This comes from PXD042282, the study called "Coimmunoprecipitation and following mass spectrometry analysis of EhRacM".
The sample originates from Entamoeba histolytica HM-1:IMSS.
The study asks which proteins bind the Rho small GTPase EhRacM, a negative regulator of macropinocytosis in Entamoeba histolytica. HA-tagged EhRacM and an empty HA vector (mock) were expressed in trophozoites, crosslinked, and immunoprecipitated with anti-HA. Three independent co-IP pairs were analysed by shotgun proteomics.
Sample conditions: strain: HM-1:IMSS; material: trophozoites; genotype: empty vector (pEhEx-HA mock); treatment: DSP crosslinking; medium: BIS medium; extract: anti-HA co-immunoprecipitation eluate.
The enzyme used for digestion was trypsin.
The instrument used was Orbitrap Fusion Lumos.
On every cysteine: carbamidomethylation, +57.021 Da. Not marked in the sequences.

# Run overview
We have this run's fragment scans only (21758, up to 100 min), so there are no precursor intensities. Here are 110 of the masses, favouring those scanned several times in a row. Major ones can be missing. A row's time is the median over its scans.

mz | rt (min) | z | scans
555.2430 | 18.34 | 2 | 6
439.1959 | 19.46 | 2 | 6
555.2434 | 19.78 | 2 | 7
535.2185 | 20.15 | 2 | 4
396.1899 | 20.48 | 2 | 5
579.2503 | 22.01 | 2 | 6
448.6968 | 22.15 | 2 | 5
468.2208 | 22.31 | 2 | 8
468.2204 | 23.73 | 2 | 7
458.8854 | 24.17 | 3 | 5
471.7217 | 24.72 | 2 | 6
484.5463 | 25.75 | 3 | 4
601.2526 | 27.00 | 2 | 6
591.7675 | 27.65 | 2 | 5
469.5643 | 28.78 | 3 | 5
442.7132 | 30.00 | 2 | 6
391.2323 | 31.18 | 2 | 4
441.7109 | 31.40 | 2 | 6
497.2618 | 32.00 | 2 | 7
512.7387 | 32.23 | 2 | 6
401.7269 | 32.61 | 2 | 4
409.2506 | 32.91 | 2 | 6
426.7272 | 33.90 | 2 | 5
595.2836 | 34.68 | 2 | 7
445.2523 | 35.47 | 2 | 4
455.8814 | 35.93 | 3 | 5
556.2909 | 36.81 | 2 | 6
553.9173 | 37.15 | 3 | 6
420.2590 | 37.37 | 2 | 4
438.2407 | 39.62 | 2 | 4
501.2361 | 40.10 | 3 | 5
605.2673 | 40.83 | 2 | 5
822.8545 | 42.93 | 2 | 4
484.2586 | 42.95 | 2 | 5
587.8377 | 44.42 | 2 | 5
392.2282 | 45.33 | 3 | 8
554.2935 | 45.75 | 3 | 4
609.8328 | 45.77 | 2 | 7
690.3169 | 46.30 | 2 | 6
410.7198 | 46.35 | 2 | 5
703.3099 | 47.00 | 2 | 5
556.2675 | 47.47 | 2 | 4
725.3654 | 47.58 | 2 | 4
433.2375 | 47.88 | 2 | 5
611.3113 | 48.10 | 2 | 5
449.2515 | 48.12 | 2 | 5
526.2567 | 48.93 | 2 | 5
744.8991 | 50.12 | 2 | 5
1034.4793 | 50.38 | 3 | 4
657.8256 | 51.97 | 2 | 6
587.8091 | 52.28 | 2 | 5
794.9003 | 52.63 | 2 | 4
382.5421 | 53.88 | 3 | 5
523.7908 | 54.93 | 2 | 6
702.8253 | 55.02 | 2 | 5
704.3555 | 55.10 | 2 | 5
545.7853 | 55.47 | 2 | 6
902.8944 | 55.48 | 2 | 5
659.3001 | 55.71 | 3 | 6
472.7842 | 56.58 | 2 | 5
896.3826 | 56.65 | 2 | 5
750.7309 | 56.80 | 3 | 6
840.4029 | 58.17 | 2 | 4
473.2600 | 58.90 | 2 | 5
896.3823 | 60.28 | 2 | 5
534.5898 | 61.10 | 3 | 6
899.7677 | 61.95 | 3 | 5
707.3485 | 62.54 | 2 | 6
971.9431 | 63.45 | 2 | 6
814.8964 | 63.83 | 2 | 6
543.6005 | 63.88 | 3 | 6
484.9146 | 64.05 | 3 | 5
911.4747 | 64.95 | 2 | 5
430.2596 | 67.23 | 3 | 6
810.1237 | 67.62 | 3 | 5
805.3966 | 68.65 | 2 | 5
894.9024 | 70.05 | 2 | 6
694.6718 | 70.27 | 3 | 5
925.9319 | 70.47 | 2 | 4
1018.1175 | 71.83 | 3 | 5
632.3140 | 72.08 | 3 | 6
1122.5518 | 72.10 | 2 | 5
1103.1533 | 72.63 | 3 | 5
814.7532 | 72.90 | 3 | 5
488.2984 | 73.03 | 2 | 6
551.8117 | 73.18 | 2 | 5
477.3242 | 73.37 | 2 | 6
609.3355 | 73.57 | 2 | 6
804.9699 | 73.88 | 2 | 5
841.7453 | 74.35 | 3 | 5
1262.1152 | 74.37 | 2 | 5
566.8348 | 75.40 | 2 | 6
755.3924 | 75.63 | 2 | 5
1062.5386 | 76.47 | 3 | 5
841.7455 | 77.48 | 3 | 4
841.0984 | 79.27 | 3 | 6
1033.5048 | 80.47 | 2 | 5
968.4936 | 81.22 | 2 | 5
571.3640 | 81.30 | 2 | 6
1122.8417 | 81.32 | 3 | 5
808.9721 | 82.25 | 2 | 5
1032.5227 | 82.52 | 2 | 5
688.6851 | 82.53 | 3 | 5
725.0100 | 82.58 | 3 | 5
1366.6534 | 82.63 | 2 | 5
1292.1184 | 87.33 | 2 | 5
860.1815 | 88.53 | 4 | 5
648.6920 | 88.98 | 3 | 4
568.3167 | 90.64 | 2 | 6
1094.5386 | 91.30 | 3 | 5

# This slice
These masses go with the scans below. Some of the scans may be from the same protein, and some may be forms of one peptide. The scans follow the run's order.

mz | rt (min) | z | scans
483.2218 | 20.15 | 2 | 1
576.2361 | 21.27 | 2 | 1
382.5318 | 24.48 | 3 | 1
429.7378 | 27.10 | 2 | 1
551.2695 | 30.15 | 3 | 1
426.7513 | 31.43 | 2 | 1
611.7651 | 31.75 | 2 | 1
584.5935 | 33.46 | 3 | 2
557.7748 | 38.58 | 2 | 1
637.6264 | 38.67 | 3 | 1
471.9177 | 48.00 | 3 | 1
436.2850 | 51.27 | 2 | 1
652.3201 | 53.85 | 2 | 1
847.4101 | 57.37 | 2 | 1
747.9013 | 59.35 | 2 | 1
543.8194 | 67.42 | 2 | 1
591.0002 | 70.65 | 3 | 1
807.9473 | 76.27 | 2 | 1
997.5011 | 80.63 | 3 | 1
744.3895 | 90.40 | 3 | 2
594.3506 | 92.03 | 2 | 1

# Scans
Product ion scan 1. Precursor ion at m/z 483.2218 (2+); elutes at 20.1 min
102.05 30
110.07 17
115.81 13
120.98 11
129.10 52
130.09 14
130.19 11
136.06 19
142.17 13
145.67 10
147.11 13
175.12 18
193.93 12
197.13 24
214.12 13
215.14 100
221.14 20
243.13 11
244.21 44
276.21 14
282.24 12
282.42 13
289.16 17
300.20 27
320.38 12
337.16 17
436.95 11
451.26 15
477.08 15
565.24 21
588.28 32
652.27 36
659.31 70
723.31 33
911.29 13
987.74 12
Interpretation: EIASDAM(+15.99)GR
P(correct): 99%
Protein: Heat shock protein SSA4, putative (EHI_008600, C4M0M4)
Fragment ions: 175.12 y1; 565.24 y5; 652.27 y6; 723.31 y7; 243.13 b2; 588.28 y6-CH4SO; 659.31 y7-CH4SO; 102.05 a1; 215.14 a2

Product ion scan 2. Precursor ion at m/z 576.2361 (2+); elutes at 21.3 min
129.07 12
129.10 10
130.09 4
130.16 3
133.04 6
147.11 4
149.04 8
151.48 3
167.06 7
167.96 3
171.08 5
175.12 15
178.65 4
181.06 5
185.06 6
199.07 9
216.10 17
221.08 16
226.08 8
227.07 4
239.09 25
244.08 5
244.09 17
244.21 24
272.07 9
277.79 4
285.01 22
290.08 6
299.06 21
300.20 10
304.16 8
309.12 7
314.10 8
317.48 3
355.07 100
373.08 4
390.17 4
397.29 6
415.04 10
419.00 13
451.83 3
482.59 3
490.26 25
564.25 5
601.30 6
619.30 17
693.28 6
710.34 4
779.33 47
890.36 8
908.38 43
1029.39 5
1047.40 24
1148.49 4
Interpretation: NEECESVER
P(correct): 99%
Protein: C2 domain containing protein (EHI_148380, C4LT08)
Fragment ions: 175.12 y1; 304.16 y2; 490.26 y4; 619.30 y5; 779.33 y6; 390.17 y6^2+; 908.38 y7; 244.09 b2; 601.30 y5-H2O; 890.36 y7-H2O; 226.08 b2-H2O; 227.07 b2-NH3; 216.10 a2; 133.04 C(cam) immonium

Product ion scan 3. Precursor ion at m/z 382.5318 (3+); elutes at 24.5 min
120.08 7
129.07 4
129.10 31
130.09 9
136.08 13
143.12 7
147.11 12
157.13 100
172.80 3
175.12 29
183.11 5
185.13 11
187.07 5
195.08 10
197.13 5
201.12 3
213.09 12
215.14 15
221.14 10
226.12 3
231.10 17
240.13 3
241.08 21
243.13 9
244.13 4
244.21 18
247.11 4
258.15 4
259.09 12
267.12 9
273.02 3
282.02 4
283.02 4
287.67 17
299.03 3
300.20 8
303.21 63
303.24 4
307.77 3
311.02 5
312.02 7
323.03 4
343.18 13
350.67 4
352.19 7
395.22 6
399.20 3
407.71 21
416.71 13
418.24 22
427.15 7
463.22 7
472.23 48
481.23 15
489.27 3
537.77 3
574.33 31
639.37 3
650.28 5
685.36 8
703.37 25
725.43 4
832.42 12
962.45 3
Interpretation: ALEEEGVDKR
P(correct): 99%
Protein: Calponin-homology (CH) domain-containing protein (EHI_154330, C4M596)
Fragment ions: 175.12 y1; 303.21 y2; 418.24 y3; 574.33 y5; 287.67 y5^2+; 703.37 y6; 352.19 y6^2+; 832.42 y7; 416.71 y7^2+; 481.23 y8^2+; 537.77 y9^2+; 185.13 b2; 685.36 y6-H2O; 343.18 y6-H2O^2+; 407.71 y7-H2O^2+; 472.23 y8-H2O^2+; 157.13 a2; 187.07 internal EG; 215.14 internal LE-CO; 231.10 internal EE-CO; 241.08 internal EE-H2O; 243.13 internal LE; 244.13 internal DK; 259.09 internal EE

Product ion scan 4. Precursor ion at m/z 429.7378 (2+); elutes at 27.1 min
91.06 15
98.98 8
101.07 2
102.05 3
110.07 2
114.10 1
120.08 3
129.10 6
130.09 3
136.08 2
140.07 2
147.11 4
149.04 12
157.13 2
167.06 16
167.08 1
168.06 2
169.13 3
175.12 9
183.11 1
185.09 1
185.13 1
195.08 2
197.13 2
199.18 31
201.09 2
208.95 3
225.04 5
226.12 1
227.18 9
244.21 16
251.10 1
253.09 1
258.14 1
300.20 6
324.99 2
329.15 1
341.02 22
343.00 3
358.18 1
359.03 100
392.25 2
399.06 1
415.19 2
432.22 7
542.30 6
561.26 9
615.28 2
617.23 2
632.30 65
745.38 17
Interpretation: LLAEQER
P(correct): 99%
Protein: Calponin-homology (CH) domain-containing protein (EHI_154330, C4M596)
Fragment ions: 175.12 y1; 432.22 y3; 561.26 y4; 632.30 y5; 745.38 y6; 227.18 b2; 415.19 y3-NH3; 615.28 y5-NH3; 199.18 a2; 329.15 internal AEQ; 101.07 Q immonium; 102.05 E immonium

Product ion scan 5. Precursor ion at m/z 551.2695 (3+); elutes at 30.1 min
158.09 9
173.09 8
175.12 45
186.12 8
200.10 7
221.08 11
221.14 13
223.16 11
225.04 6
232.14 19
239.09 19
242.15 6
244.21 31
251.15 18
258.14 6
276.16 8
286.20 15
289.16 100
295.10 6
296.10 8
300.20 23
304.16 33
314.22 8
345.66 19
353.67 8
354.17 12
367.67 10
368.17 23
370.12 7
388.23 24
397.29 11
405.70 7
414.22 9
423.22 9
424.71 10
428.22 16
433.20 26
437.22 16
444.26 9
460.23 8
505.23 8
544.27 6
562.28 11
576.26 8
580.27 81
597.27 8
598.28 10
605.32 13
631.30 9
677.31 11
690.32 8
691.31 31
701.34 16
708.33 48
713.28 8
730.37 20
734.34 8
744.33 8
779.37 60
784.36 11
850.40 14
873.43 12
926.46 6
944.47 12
Interpretation: GKKEEETAAQFEER
P(correct): 99%
Protein: Calponin-homology (CH) domain-containing protein (EHI_154330, C4M596)
Fragment ions: 175.12 y1; 304.16 y2; 433.20 y3; 580.27 y4; 708.33 y5; 779.37 y6; 850.40 y7; 186.12 b2; 314.22 b3; 701.34 b6; 873.43 b8; 437.22 b8^2+; 944.47 b9; 158.09 y1-NH3; 690.32 y5-H2O; 691.31 y5-NH3; 345.66 y5-H2O^2+; 428.22 b8-H2O^2+; 926.46 b9-H2O; 173.09 internal TA; 200.10 internal AQ; 258.14 internal KE

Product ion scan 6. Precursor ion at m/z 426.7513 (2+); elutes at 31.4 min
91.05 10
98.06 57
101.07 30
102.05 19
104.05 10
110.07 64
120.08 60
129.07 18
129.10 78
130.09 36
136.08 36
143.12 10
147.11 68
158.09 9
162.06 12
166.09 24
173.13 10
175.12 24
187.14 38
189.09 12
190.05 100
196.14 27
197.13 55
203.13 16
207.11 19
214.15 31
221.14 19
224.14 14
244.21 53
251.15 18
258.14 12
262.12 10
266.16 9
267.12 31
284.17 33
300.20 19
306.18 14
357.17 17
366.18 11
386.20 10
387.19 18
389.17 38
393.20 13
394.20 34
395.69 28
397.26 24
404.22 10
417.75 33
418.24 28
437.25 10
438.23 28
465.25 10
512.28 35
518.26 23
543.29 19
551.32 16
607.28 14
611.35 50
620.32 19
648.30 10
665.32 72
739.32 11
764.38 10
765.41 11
Interpretation: QIVDLHK
P(correct): 99%
Protein: Cortexillin, putative (EHI_104560, B1N341)
Fragment ions: 147.11 y1; 284.17 y2; 397.26 y3; 512.28 y4; 611.35 y5; 306.18 y5^2+; 129.10 y1-H2O; 130.09 y1-NH3; 266.16 y2-H2O; 224.14 b2-H2O; 438.23 b4-H2O; 551.32 b5-H2O; 101.07 a1; 214.15 a2; 417.75 precursor-H2O^2+; 418.24 precursor-NH3^2+; 366.18 internal DLH; 465.25 internal VDLH; 110.07 H immonium

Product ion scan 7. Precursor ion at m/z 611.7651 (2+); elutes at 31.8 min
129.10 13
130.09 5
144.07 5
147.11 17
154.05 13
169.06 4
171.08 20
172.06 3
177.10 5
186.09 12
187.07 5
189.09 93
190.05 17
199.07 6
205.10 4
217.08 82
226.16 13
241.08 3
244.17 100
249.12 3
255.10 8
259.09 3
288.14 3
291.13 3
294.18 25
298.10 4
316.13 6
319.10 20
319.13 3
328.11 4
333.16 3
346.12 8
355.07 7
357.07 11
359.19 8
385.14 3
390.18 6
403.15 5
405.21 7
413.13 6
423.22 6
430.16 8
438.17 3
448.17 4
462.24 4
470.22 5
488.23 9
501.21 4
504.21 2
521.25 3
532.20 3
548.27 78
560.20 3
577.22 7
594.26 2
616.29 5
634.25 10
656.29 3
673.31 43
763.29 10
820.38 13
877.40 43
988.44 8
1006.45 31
Interpretation: SEEGFGQEDPK
P(correct): 99%
Protein: Cortexillin, putative (EHI_104560, B1N341)
Fragment ions: 147.11 y1; 244.17 y2; 359.19 y3; 488.23 y4; 616.29 y5; 673.31 y6; 820.38 y7; 877.40 y8; 1006.45 y9; 217.08 b2; 346.12 b3; 403.15 b4; 129.10 y1-H2O; 130.09 y1-NH3; 226.16 y2-H2O; 470.22 y4-H2O; 656.29 y6-NH3; 988.44 y9-H2O; 199.07 b2-H2O; 328.11 b3-H2O; 385.14 b4-H2O; 532.20 b5-H2O; 189.09 a2; 169.06 internal EG-H2O; 177.10 internal GF-CO; 186.09 internal GQ; 187.07 internal EG; 205.10 internal GF; 241.08 internal EE-H2O; 259.09 internal EE; 333.16 internal FGQ; 390.18 internal GFGQ; 430.16 internal GQED

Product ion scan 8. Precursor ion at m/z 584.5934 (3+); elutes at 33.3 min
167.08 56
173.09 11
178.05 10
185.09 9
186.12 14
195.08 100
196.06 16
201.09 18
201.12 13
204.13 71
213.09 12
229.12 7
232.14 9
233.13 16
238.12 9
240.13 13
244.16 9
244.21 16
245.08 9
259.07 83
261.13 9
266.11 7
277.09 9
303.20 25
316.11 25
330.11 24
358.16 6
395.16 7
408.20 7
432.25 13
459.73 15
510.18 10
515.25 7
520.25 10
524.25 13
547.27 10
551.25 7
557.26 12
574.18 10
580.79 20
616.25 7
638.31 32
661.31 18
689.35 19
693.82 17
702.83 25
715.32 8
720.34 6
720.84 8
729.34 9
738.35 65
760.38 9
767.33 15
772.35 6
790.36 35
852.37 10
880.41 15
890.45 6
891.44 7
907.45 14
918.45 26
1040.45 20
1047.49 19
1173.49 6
Interpretation: EM(+15.99)AEDLEKENDEVGK
P(correct): 99%
Protein: Cortexillin, putative (EHI_104560, B1N341)
Fragment ions: 204.13 y2; 303.20 y3; 432.25 y4; 547.27 y5; 661.31 y6; 790.36 y7; 918.45 y8; 459.73 y8^2+; 1047.49 y9; 524.25 y9^2+; 580.79 y10^2+; 638.31 y11^2+; 702.83 y12^2+; 738.35 y13^2+; 277.09 b2; 186.12 y2-H2O; 772.35 y7-H2O; 515.25 y9-H2O^2+; 693.82 y12-H2O^2+; 729.34 y13-H2O^2+; 213.09 b2-CH4SO; 259.07 b2-H2O; 330.11 b3-H2O; 574.18 b5-H2O; 173.09 internal AE-CO; 201.09 internal AE; 201.12 internal DL-CO; 229.12 internal DL; 245.08 internal ED; 316.11 internal AED; 358.16 internal EDL

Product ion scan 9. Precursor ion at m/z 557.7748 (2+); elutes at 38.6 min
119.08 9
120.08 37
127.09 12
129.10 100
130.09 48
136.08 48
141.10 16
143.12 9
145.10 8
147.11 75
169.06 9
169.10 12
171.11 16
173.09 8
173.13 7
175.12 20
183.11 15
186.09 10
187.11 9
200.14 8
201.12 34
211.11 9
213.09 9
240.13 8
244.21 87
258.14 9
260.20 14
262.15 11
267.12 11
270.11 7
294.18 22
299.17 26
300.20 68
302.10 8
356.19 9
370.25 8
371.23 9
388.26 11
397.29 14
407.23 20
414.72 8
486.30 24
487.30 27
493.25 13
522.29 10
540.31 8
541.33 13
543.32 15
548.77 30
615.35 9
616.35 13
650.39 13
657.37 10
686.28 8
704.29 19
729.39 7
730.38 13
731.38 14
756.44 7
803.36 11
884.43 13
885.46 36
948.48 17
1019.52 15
Interpretation: EGDYKEVFK
P(correct): 99%
Protein: Cortexillin, putative (EHI_104560, B1N341)
Fragment ions: 147.11 y1; 294.18 y2; 522.29 y4; 650.39 y5; 407.23 y6^2+; 493.25 y8^2+; 302.10 b3; 129.10 y1-H2O; 130.09 y1-NH3; 169.06 b2-H2O; 704.29 b6-H2O; 803.36 b7-H2O; 548.77 precursor-H2O^2+; 120.08 F immonium; 136.08 Y immonium

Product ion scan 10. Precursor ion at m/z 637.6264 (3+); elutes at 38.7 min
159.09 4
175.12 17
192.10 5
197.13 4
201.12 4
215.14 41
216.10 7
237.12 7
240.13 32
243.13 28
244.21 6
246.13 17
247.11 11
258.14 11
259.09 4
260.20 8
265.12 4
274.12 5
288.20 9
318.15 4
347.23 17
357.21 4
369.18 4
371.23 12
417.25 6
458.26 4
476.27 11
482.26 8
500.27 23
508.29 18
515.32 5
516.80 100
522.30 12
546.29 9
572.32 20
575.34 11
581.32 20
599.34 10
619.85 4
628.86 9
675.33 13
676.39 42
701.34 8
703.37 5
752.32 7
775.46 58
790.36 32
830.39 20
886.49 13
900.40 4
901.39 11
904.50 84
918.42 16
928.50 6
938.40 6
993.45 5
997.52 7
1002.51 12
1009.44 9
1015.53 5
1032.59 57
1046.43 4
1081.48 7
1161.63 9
Interpretation: KEISNEEYQDEEEIR
P(correct): 99%
Protein: Calponin-homology (CH) domain-containing protein (EHI_154330, C4M596)
Fragment ions: 175.12 y1; 288.20 y2; 417.25 y3; 546.29 y4; 675.33 y5; 790.36 y6; 918.42 y7; 1081.48 y8; 258.14 b2; 371.23 b3; 458.26 b4; 701.34 b6; 830.39 b7; 993.45 b8; 900.40 y7-H2O; 901.39 y7-NH3; 240.13 b2-H2O
Likely also present: LEKEVTVESIK (2+), giving 243.13 b2; 260.20 y2; 347.23 y3; 476.27 y4; 500.27 b4; 575.34 y5; 599.34 b5; 676.39 y6; 775.46 y7; 904.50 y8; 928.50 b8; 1015.53 b9; 1032.59 y9; 1161.63 y10

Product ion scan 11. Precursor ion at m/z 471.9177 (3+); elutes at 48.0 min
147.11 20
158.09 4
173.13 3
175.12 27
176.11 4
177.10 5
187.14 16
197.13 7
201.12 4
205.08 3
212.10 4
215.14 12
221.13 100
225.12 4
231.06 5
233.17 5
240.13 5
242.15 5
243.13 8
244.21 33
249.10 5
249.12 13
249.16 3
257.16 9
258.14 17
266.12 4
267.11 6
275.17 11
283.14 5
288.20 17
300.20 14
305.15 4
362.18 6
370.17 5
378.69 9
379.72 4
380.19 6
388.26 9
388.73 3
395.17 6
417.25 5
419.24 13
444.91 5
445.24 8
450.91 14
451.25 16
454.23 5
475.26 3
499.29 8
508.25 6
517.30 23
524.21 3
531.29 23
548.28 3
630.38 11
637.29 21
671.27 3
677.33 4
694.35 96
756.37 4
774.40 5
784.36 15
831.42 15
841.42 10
Interpretation: LEHQEFIEIQK
P(correct): 99%
Protein: Calponin-homology (CH) domain-containing protein (EHI_154330, C4M596)
Fragment ions: 147.11 y1; 275.17 y2; 388.26 y3; 517.30 y4; 630.38 y5; 243.13 b2; 380.19 b3; 508.25 b4; 637.29 b5; 784.36 b6; 257.16 y2-H2O; 258.14 y2-NH3; 499.29 y4-H2O; 225.12 b2-H2O; 215.14 a2; 756.37 a6; 395.17 internal EHQ; 524.21 internal EHQE

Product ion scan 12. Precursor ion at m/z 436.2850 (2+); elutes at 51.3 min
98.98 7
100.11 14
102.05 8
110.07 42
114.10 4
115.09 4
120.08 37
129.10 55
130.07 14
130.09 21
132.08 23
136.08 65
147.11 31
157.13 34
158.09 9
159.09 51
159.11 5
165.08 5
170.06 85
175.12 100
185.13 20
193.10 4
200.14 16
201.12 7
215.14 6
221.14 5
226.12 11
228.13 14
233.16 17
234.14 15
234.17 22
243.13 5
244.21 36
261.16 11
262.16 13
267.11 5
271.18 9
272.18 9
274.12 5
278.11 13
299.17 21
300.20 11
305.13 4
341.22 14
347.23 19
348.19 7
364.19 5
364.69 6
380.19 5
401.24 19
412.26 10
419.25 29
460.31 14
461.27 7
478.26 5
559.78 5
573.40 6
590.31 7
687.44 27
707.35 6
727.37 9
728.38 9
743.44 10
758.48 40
Interpretation: IANIILSK
P(correct): 99%
Protein: Calponin-homology (CH) domain-containing protein (EHI_154330, C4M596)
Fragment ions: 147.11 y1; 234.14 y2; 347.23 y3; 460.31 y4; 573.40 y5; 687.44 y6; 758.48 y7; 185.13 b2; 299.17 b3; 412.26 b4; 129.10 y1-H2O; 130.09 y1-NH3; 157.13 a2; 271.18 a3; 341.22 internal NII
Likely also present: WYNIHELSNK (3+), giving 261.16 y2; 348.19 y3; 461.27 y4; 590.31 y5; 727.37 y6

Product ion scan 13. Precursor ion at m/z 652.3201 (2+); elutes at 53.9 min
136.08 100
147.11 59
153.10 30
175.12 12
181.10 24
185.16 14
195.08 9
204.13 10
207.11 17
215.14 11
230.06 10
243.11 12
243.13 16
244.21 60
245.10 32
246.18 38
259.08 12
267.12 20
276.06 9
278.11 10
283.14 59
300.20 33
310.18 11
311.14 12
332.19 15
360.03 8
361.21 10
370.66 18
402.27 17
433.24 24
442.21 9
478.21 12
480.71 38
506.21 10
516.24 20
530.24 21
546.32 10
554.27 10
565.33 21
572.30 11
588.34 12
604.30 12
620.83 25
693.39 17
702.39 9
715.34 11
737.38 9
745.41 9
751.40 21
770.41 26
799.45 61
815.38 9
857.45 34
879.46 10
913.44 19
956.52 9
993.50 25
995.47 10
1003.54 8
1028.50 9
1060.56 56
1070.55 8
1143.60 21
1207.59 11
Interpretation: FYNQYNIDVK
P(correct): 99%
Protein: Calponin-homology (CH) domain-containing protein (EHI_154330, C4M596)
Fragment ions: 147.11 y1; 246.18 y2; 361.21 y3; 588.34 y5; 751.40 y6; 879.46 y7; 993.50 y8; 311.14 b2; 283.14 a2; 136.08 Y immonium
Likely also present: CDDGYFLTGAGK (2+), giving 204.13 y2; 276.06 b2; 332.19 y4; 433.24 y5; 546.32 y6; 693.39 y7; 1028.50 y10

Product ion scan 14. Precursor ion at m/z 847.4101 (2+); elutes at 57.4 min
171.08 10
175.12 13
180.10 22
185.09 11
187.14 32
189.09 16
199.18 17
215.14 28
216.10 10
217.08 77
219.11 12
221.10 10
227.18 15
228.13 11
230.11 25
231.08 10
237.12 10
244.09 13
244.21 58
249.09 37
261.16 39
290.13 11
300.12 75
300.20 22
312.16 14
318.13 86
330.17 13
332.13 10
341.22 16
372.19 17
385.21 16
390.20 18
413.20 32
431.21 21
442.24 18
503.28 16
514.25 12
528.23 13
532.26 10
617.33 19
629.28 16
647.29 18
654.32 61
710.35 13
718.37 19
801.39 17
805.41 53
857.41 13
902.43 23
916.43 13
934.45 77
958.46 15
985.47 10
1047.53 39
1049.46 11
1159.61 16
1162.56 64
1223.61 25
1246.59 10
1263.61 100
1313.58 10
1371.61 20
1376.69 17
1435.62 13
Interpretation: TDTLTDIESTNLENK
P(correct): 99%
Protein: Calponin-homology (CH) domain-containing protein (EHI_154330, C4M596)
Fragment ions: 261.16 y2; 390.20 y3; 503.28 y4; 617.33 y5; 718.37 y6; 805.41 y7; 934.45 y8; 1047.53 y9; 1162.56 y10; 1263.61 y11; 1376.69 y12; 217.08 b2; 318.13 b3; 431.21 b4; 532.26 b5; 647.29 b6; 372.19 y3-H2O; 916.43 y8-H2O; 1246.59 y11-NH3; 300.12 b3-H2O; 413.20 b4-H2O; 514.25 b5-H2O; 629.28 b6-H2O; 189.09 a2; 290.13 a3; 187.14 internal TL-CO; 215.14 internal TL; 216.10 internal TN; 228.13 internal NL; 244.09 internal EN; 312.16 internal DTL-H2O; 330.17 internal DTL

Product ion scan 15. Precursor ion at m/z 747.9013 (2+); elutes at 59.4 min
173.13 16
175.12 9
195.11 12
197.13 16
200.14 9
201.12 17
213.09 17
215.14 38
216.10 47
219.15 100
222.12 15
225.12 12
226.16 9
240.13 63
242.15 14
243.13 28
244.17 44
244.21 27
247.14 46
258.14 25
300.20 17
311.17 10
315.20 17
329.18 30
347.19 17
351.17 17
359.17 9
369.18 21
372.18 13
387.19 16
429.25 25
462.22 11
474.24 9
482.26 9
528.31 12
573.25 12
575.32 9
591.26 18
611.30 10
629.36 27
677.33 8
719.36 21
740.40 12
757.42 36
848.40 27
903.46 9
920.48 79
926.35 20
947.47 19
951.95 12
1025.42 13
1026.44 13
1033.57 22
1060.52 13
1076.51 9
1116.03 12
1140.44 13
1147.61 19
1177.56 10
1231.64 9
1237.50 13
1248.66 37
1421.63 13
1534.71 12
Interpretation: FVTNLYQTVNAPK
P(correct): 99%
Protein: Calponin-homology (CH) domain-containing protein (EHI_154330, C4M596)
Fragment ions: 244.17 y2; 315.20 y3; 429.25 y4; 528.31 y5; 629.36 y6; 757.42 y7; 920.48 y8; 1033.57 y9; 1147.61 y10; 1248.66 y11; 247.14 b2; 575.32 b5; 226.16 y2-H2O; 740.40 y7-NH3; 903.46 y8-NH3; 1231.64 y11-NH3; 219.15 a2; 311.17 internal TNL-H2O; 329.18 internal TNL

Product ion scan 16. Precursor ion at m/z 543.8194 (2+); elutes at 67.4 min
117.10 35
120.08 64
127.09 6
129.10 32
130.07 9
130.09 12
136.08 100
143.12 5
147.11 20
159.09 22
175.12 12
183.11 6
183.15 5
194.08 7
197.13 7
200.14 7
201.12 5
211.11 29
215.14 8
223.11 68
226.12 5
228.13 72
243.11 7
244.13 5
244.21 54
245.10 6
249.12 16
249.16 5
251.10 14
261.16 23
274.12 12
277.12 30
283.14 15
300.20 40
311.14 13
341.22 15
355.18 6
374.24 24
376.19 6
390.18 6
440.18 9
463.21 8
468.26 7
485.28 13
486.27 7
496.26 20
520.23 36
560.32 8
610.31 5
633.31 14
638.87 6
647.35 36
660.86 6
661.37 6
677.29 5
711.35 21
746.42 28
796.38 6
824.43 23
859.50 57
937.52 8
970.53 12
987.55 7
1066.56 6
Interpretation: VQLVSWLNK
P(correct): 99%
Protein: Calponin-homology (CH) domain-containing protein (EHI_154330, C4M596)
Fragment ions: 147.11 y1; 261.16 y2; 374.24 y3; 560.32 y4; 647.35 y5; 746.42 y6; 859.50 y7; 228.13 b2; 341.22 b3; 129.10 y1-H2O; 130.09 y1-NH3; 244.13 y2-NH3; 970.53 y8-NH3; 485.28 y8-H2O^2+; 211.11 b2-NH3; 200.14 a2; 486.27 internal LVSW; 159.09 W immonium

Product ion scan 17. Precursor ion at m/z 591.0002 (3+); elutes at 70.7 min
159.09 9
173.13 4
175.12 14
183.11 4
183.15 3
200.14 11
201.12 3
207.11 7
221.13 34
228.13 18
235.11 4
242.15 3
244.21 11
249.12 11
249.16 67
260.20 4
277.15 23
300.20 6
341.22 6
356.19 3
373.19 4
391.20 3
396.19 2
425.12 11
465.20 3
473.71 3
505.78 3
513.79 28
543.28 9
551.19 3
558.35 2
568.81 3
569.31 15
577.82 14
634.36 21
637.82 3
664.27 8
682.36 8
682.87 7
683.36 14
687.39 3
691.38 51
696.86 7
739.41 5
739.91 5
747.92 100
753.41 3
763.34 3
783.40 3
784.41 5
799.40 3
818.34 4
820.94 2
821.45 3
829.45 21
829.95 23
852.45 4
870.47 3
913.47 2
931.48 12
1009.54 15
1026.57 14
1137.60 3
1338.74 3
Interpretation: LYLNIQPLEENLRR
P(correct): 99%
Protein: Cortexillin, putative (EHI_104560, B1N341)
Fragment ions: 175.12 y1; 558.35 y4; 687.39 y5; 1026.57 y8; 513.79 y8^2+; 577.82 y9^2+; 634.36 y10^2+; 691.38 y11^2+; 747.92 y12^2+; 829.45 y13^2+; 277.15 b2; 799.40 y6-NH3; 1009.54 y8-NH3; 1137.60 y9-NH3; 568.81 y9-H2O^2+; 569.31 y9-NH3^2+; 682.87 y11-NH3^2+; 739.41 y12-NH3^2+; 820.94 y13-NH3^2+; 249.16 a2; 200.14 internal LN-CO; 228.13 internal LN; 242.15 internal IQ; 341.22 internal LNI; 356.19 internal NIQ; 391.20 internal YLN; 739.91 y12-NH3^2+ isotope; 821.45 y13-NH3^2+ isotope; 829.95 y13^2+ isotope

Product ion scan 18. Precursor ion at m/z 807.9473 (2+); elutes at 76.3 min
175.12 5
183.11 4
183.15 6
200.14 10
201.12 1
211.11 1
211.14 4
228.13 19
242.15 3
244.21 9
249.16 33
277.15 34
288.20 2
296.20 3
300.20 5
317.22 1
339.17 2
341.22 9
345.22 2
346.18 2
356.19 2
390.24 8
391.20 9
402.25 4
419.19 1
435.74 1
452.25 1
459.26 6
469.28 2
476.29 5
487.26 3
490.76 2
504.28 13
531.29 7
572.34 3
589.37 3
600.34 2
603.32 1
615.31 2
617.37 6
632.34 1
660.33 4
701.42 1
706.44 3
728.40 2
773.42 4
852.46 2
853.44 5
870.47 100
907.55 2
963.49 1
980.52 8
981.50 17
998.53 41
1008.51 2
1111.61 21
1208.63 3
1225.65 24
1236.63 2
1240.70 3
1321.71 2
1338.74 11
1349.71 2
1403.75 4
Compared with scan 17, the neutral mass is about 156.10 Da lighter. The peaks in common include that scan's b2 and y1. Moved by the same mass, divided by the ion's charge: scan 17's y4 to 402.25 (y3 here), y5 to 531.29 (y4 here), y8 to 870.47 (y7 here), y8^2+ to 435.74 (y7^2+ here).
Interpretation: LYLNIQPLEENLR
P(correct): 99%
Protein: Cortexillin, putative (EHI_104560, B1N341)
Fragment ions: 175.12 y1; 288.20 y2; 402.25 y3; 531.29 y4; 660.33 y5; 773.42 y6; 870.47 y7; 435.74 y7^2+; 998.53 y8; 1111.61 y9; 1225.65 y10; 1338.74 y11; 277.15 b2; 390.24 b3; 504.28 b4; 617.37 b5; 852.46 y7-H2O; 853.44 y7-NH3; 980.52 y8-H2O; 981.50 y8-NH3; 490.76 y8-H2O^2+; 1208.63 y10-NH3; 1321.71 y11-NH3; 487.26 b4-NH3; 600.34 b5-NH3; 728.40 b6-NH3; 249.16 a2; 476.29 a4; 589.37 a5; 183.15 internal PL-CO; 200.14 internal LN-CO; 211.14 internal PL; 228.13 internal LN; 242.15 internal IQ; 341.22 internal LNI; 356.19 internal NIQ; 391.20 internal YLN; 469.28 internal LNIQ

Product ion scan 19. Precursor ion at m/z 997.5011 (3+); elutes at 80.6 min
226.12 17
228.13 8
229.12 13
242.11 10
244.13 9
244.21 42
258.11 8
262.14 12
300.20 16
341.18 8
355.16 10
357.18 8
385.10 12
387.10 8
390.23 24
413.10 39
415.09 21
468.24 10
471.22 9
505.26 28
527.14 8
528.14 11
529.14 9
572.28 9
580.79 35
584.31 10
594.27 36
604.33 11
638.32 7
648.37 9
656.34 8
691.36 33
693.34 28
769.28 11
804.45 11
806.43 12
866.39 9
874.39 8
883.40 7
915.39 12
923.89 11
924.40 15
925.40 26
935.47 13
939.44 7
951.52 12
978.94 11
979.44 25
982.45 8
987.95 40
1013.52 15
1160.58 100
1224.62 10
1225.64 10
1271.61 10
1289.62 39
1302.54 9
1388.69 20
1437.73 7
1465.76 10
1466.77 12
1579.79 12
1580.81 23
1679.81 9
Interpretation: ATSVLENANLLNAGSFVEPQEIVSGDSTK
P(correct): 90%
Protein: Calponin-homology (CH) domain-containing protein (EHI_154330, C4M596)
Fragment ions: 594.27 y6; 693.34 y7; 806.43 y8; 935.47 y9; 1160.58 y11; 580.79 y11^2+; 1289.62 y12; 1388.69 y13; 1679.81 y16; 1013.52 b10; 572.28 y11-NH3^2+; 1271.61 y12-H2O; 242.11 b3-H2O; 341.18 b4-H2O; 1437.73 b15-H2O; 226.12 internal VSG-H2O; 244.13 internal VSG; 355.16 internal EPQ; 357.18 internal LEN; 468.24 internal PQEI

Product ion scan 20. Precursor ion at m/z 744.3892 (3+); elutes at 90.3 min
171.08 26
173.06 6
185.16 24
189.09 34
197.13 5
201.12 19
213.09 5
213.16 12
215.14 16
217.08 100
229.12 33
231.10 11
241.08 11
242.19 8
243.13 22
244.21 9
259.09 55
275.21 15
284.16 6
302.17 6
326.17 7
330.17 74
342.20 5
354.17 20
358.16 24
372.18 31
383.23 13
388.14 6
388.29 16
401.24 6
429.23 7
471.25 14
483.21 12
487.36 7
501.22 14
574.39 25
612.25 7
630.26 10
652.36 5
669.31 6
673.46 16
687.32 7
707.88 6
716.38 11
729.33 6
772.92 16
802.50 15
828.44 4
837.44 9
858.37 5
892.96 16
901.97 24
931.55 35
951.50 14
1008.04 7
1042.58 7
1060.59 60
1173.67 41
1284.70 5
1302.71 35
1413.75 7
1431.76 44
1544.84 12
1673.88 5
Interpretation: TDLVEEIEELEEEVSVLKK
P(correct): 99%
Protein: Cortexillin, putative (EHI_104560, B1N341)
Fragment ions: 275.21 y2; 388.29 y3; 487.36 y4; 574.39 y5; 673.46 y6; 802.50 y7; 931.55 y8; 1060.59 y9; 1173.67 y10; 1302.71 y11; 1431.76 y12; 716.38 y12^2+; 1544.84 y13; 772.92 y13^2+; 1673.88 y14; 837.44 y14^2+; 901.97 y15^2+; 951.50 y16^2+; 1008.04 y17^2+; 217.08 b2; 330.17 b3; 429.23 b4; 687.32 b6; 1042.58 y9-H2O; 1284.70 y11-H2O; 1413.75 y12-H2O; 828.44 y14-H2O^2+; 892.96 y15-H2O^2+; 669.31 b6-H2O; 189.09 a2; 302.17 a3; 401.24 a4; 185.16 internal LV-CO; 201.12 internal DL-CO; 213.16 internal LV; 215.14 internal EI-CO; 229.12 internal DL; 231.10 internal EE-CO; 241.08 internal EE-H2O; 242.19 internal LK; 243.13 internal EI; 259.09 internal EE; 342.20 internal LVE; 354.17 internal EEI-H2O; 358.16 internal VEE; 372.18 internal EEI; 388.14 internal EEE; 471.25 internal LVEE; 501.22 internal EEIE

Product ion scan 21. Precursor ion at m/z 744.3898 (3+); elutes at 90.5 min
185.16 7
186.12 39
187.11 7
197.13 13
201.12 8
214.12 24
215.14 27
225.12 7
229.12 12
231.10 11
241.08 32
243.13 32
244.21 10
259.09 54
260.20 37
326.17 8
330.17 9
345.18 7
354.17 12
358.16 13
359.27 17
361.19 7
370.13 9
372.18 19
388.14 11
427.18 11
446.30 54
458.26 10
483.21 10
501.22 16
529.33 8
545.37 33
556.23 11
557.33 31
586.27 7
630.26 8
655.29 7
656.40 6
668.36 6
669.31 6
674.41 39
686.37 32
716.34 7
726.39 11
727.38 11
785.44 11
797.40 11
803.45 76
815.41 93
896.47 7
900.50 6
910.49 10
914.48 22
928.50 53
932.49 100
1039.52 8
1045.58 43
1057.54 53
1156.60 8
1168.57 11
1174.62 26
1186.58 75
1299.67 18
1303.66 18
Interpretation: KTDLVEEIEELEEEVSVLK
P(correct): 99%
Protein: Cortexillin, putative (EHI_104560, B1N341)
Fragment ions: 260.20 y2; 359.27 y3; 446.30 y4; 545.37 y5; 674.41 y6; 803.45 y7; 932.49 y8; 1045.58 y9; 1174.62 y10; 1303.66 y11; 345.18 b3; 458.26 b4; 557.33 b5; 686.37 b6; 815.41 b7; 928.50 b8; 1057.54 b9; 1186.58 b10; 1299.67 b11; 215.14 y4-NH3^2+; 656.40 y6-H2O; 785.44 y7-H2O; 914.48 y8-H2O; 1156.60 y10-H2O; 668.36 b6-H2O; 797.40 b7-H2O; 910.49 b8-H2O; 1039.52 b9-H2O; 1168.57 b10-H2O; 529.33 a5; 900.50 a8; 187.11 internal VS; 201.12 internal DL-CO; 225.12 internal EI-H2O; 229.12 internal DL; 231.10 internal EE-CO; 241.08 internal EE-H2O; 243.13 internal EI; 259.09 internal EE; 330.17 internal TDL; 354.17 internal EEI-H2O; 358.16 internal VEE; 370.13 internal EEE-H2O; 372.18 internal EEI; 388.14 internal EEE; 501.22 internal EEIE

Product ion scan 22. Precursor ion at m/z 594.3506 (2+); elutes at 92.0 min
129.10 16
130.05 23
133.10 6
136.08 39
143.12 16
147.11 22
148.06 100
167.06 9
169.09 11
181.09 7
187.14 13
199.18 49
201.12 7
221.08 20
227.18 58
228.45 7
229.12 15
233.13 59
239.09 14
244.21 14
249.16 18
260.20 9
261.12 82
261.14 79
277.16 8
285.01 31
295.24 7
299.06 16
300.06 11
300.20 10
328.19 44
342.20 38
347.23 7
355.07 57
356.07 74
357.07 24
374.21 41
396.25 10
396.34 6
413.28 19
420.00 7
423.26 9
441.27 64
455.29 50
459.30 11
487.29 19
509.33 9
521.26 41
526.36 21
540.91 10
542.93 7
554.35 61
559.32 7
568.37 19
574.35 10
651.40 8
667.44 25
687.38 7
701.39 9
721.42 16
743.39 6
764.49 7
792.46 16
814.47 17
Interpretation: LLVDLIPYIE
P(correct): 98%
Protein: C2 domain containing protein (EHI_148380, C4LT08)
Fragment ions: 148.06 y1; 261.14 y2; 521.26 y4; 227.18 b2; 441.27 b4; 554.35 b5; 667.44 b6; 764.49 b7; 130.05 y1-H2O; 423.26 b4-H2O; 199.18 a2; 413.28 a4; 526.36 a5; 328.19 internal LVD; 342.20 internal DLI; 374.21 internal IPY; 487.29 internal LIPY; 136.08 Y immonium

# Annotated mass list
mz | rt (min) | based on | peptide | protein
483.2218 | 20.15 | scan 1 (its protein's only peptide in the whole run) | EIASDAM(+15.99)GR | Heat shock protein SSA4, putative (C4M0M4) (rests on one peptide)
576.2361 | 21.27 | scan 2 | NEECESVER | C2 domain containing protein (C4LT08)
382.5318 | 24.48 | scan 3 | ALEEEGVDKR | Calponin-homology (CH) domain-containing protein (C4M596)
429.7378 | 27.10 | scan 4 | LLAEQER | Calponin-homology (CH) domain-containing protein (C4M596)
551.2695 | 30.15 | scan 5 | GKKEEETAAQFEER | Calponin-homology (CH) domain-containing protein (C4M596)
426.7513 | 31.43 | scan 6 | QIVDLHK | Cortexillin, putative (B1N341)
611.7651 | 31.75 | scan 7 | SEEGFGQEDPK | Cortexillin, putative (B1N341)
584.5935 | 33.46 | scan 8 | EM(+15.99)AEDLEKENDEVGK | Cortexillin, putative (B1N341)
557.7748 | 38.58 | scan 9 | EGDYKEVFK | Cortexillin, putative (B1N341)
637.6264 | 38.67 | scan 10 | KEISNEEYQDEEEIR | Calponin-homology (CH) domain-containing protein (C4M596)
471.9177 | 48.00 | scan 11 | LEHQEFIEIQK | Calponin-homology (CH) domain-containing protein (C4M596)
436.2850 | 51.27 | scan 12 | IANIILSK | Calponin-homology (CH) domain-containing protein (C4M596)
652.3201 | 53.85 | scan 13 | FYNQYNIDVK | Calponin-homology (CH) domain-containing protein (C4M596)
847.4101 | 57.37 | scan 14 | TDTLTDIESTNLENK | Calponin-homology (CH) domain-containing protein (C4M596)
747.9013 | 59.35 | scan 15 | FVTNLYQTVNAPK | Calponin-homology (CH) domain-containing protein (C4M596)
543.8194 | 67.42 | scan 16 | VQLVSWLNK | Calponin-homology (CH) domain-containing protein (C4M596)
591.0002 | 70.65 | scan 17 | LYLNIQPLEENLRR | Cortexillin, putative (B1N341)
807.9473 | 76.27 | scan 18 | LYLNIQPLEENLR | Cortexillin, putative (B1N341)
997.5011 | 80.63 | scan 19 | ATSVLENANLLNAGSFVEPQEIVSGDSTK | Calponin-homology (CH) domain-containing protein (C4M596)
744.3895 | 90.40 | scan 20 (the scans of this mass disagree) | TDLVEEIEELEEEVSVLKK | Cortexillin, putative (B1N341)
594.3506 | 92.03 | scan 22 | LLVDLIPYIE | C2 domain containing protein (C4LT08)

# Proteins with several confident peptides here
- Scans 2 and 22: 2 peptides of C2 domain containing protein (EHI_148380, C4LT08). These scans cover residues 84-92 and 433-442 of its 442 residues.
- Scans 3, 4, 5, 10, 11, 12, 13, 14, 15, 16 and 19: 11 peptides of Calponin-homology (CH) domain-containing protein (EHI_154330, C4M596). These scans cover residues 32-40, 81-90, 109-116, 176-185, 224-252, 256-283, 502-508, 552-566, 678-688 and 756-769 of its 946 residues.
- Scans 6, 7, 8, 9, 17, 18, 20 and 21: 8 peptides of Cortexillin, putative (EHI_104560, B1N341). These scans cover residues 415-434, 459-479, 486-496 and 505-528 of its 560 residues.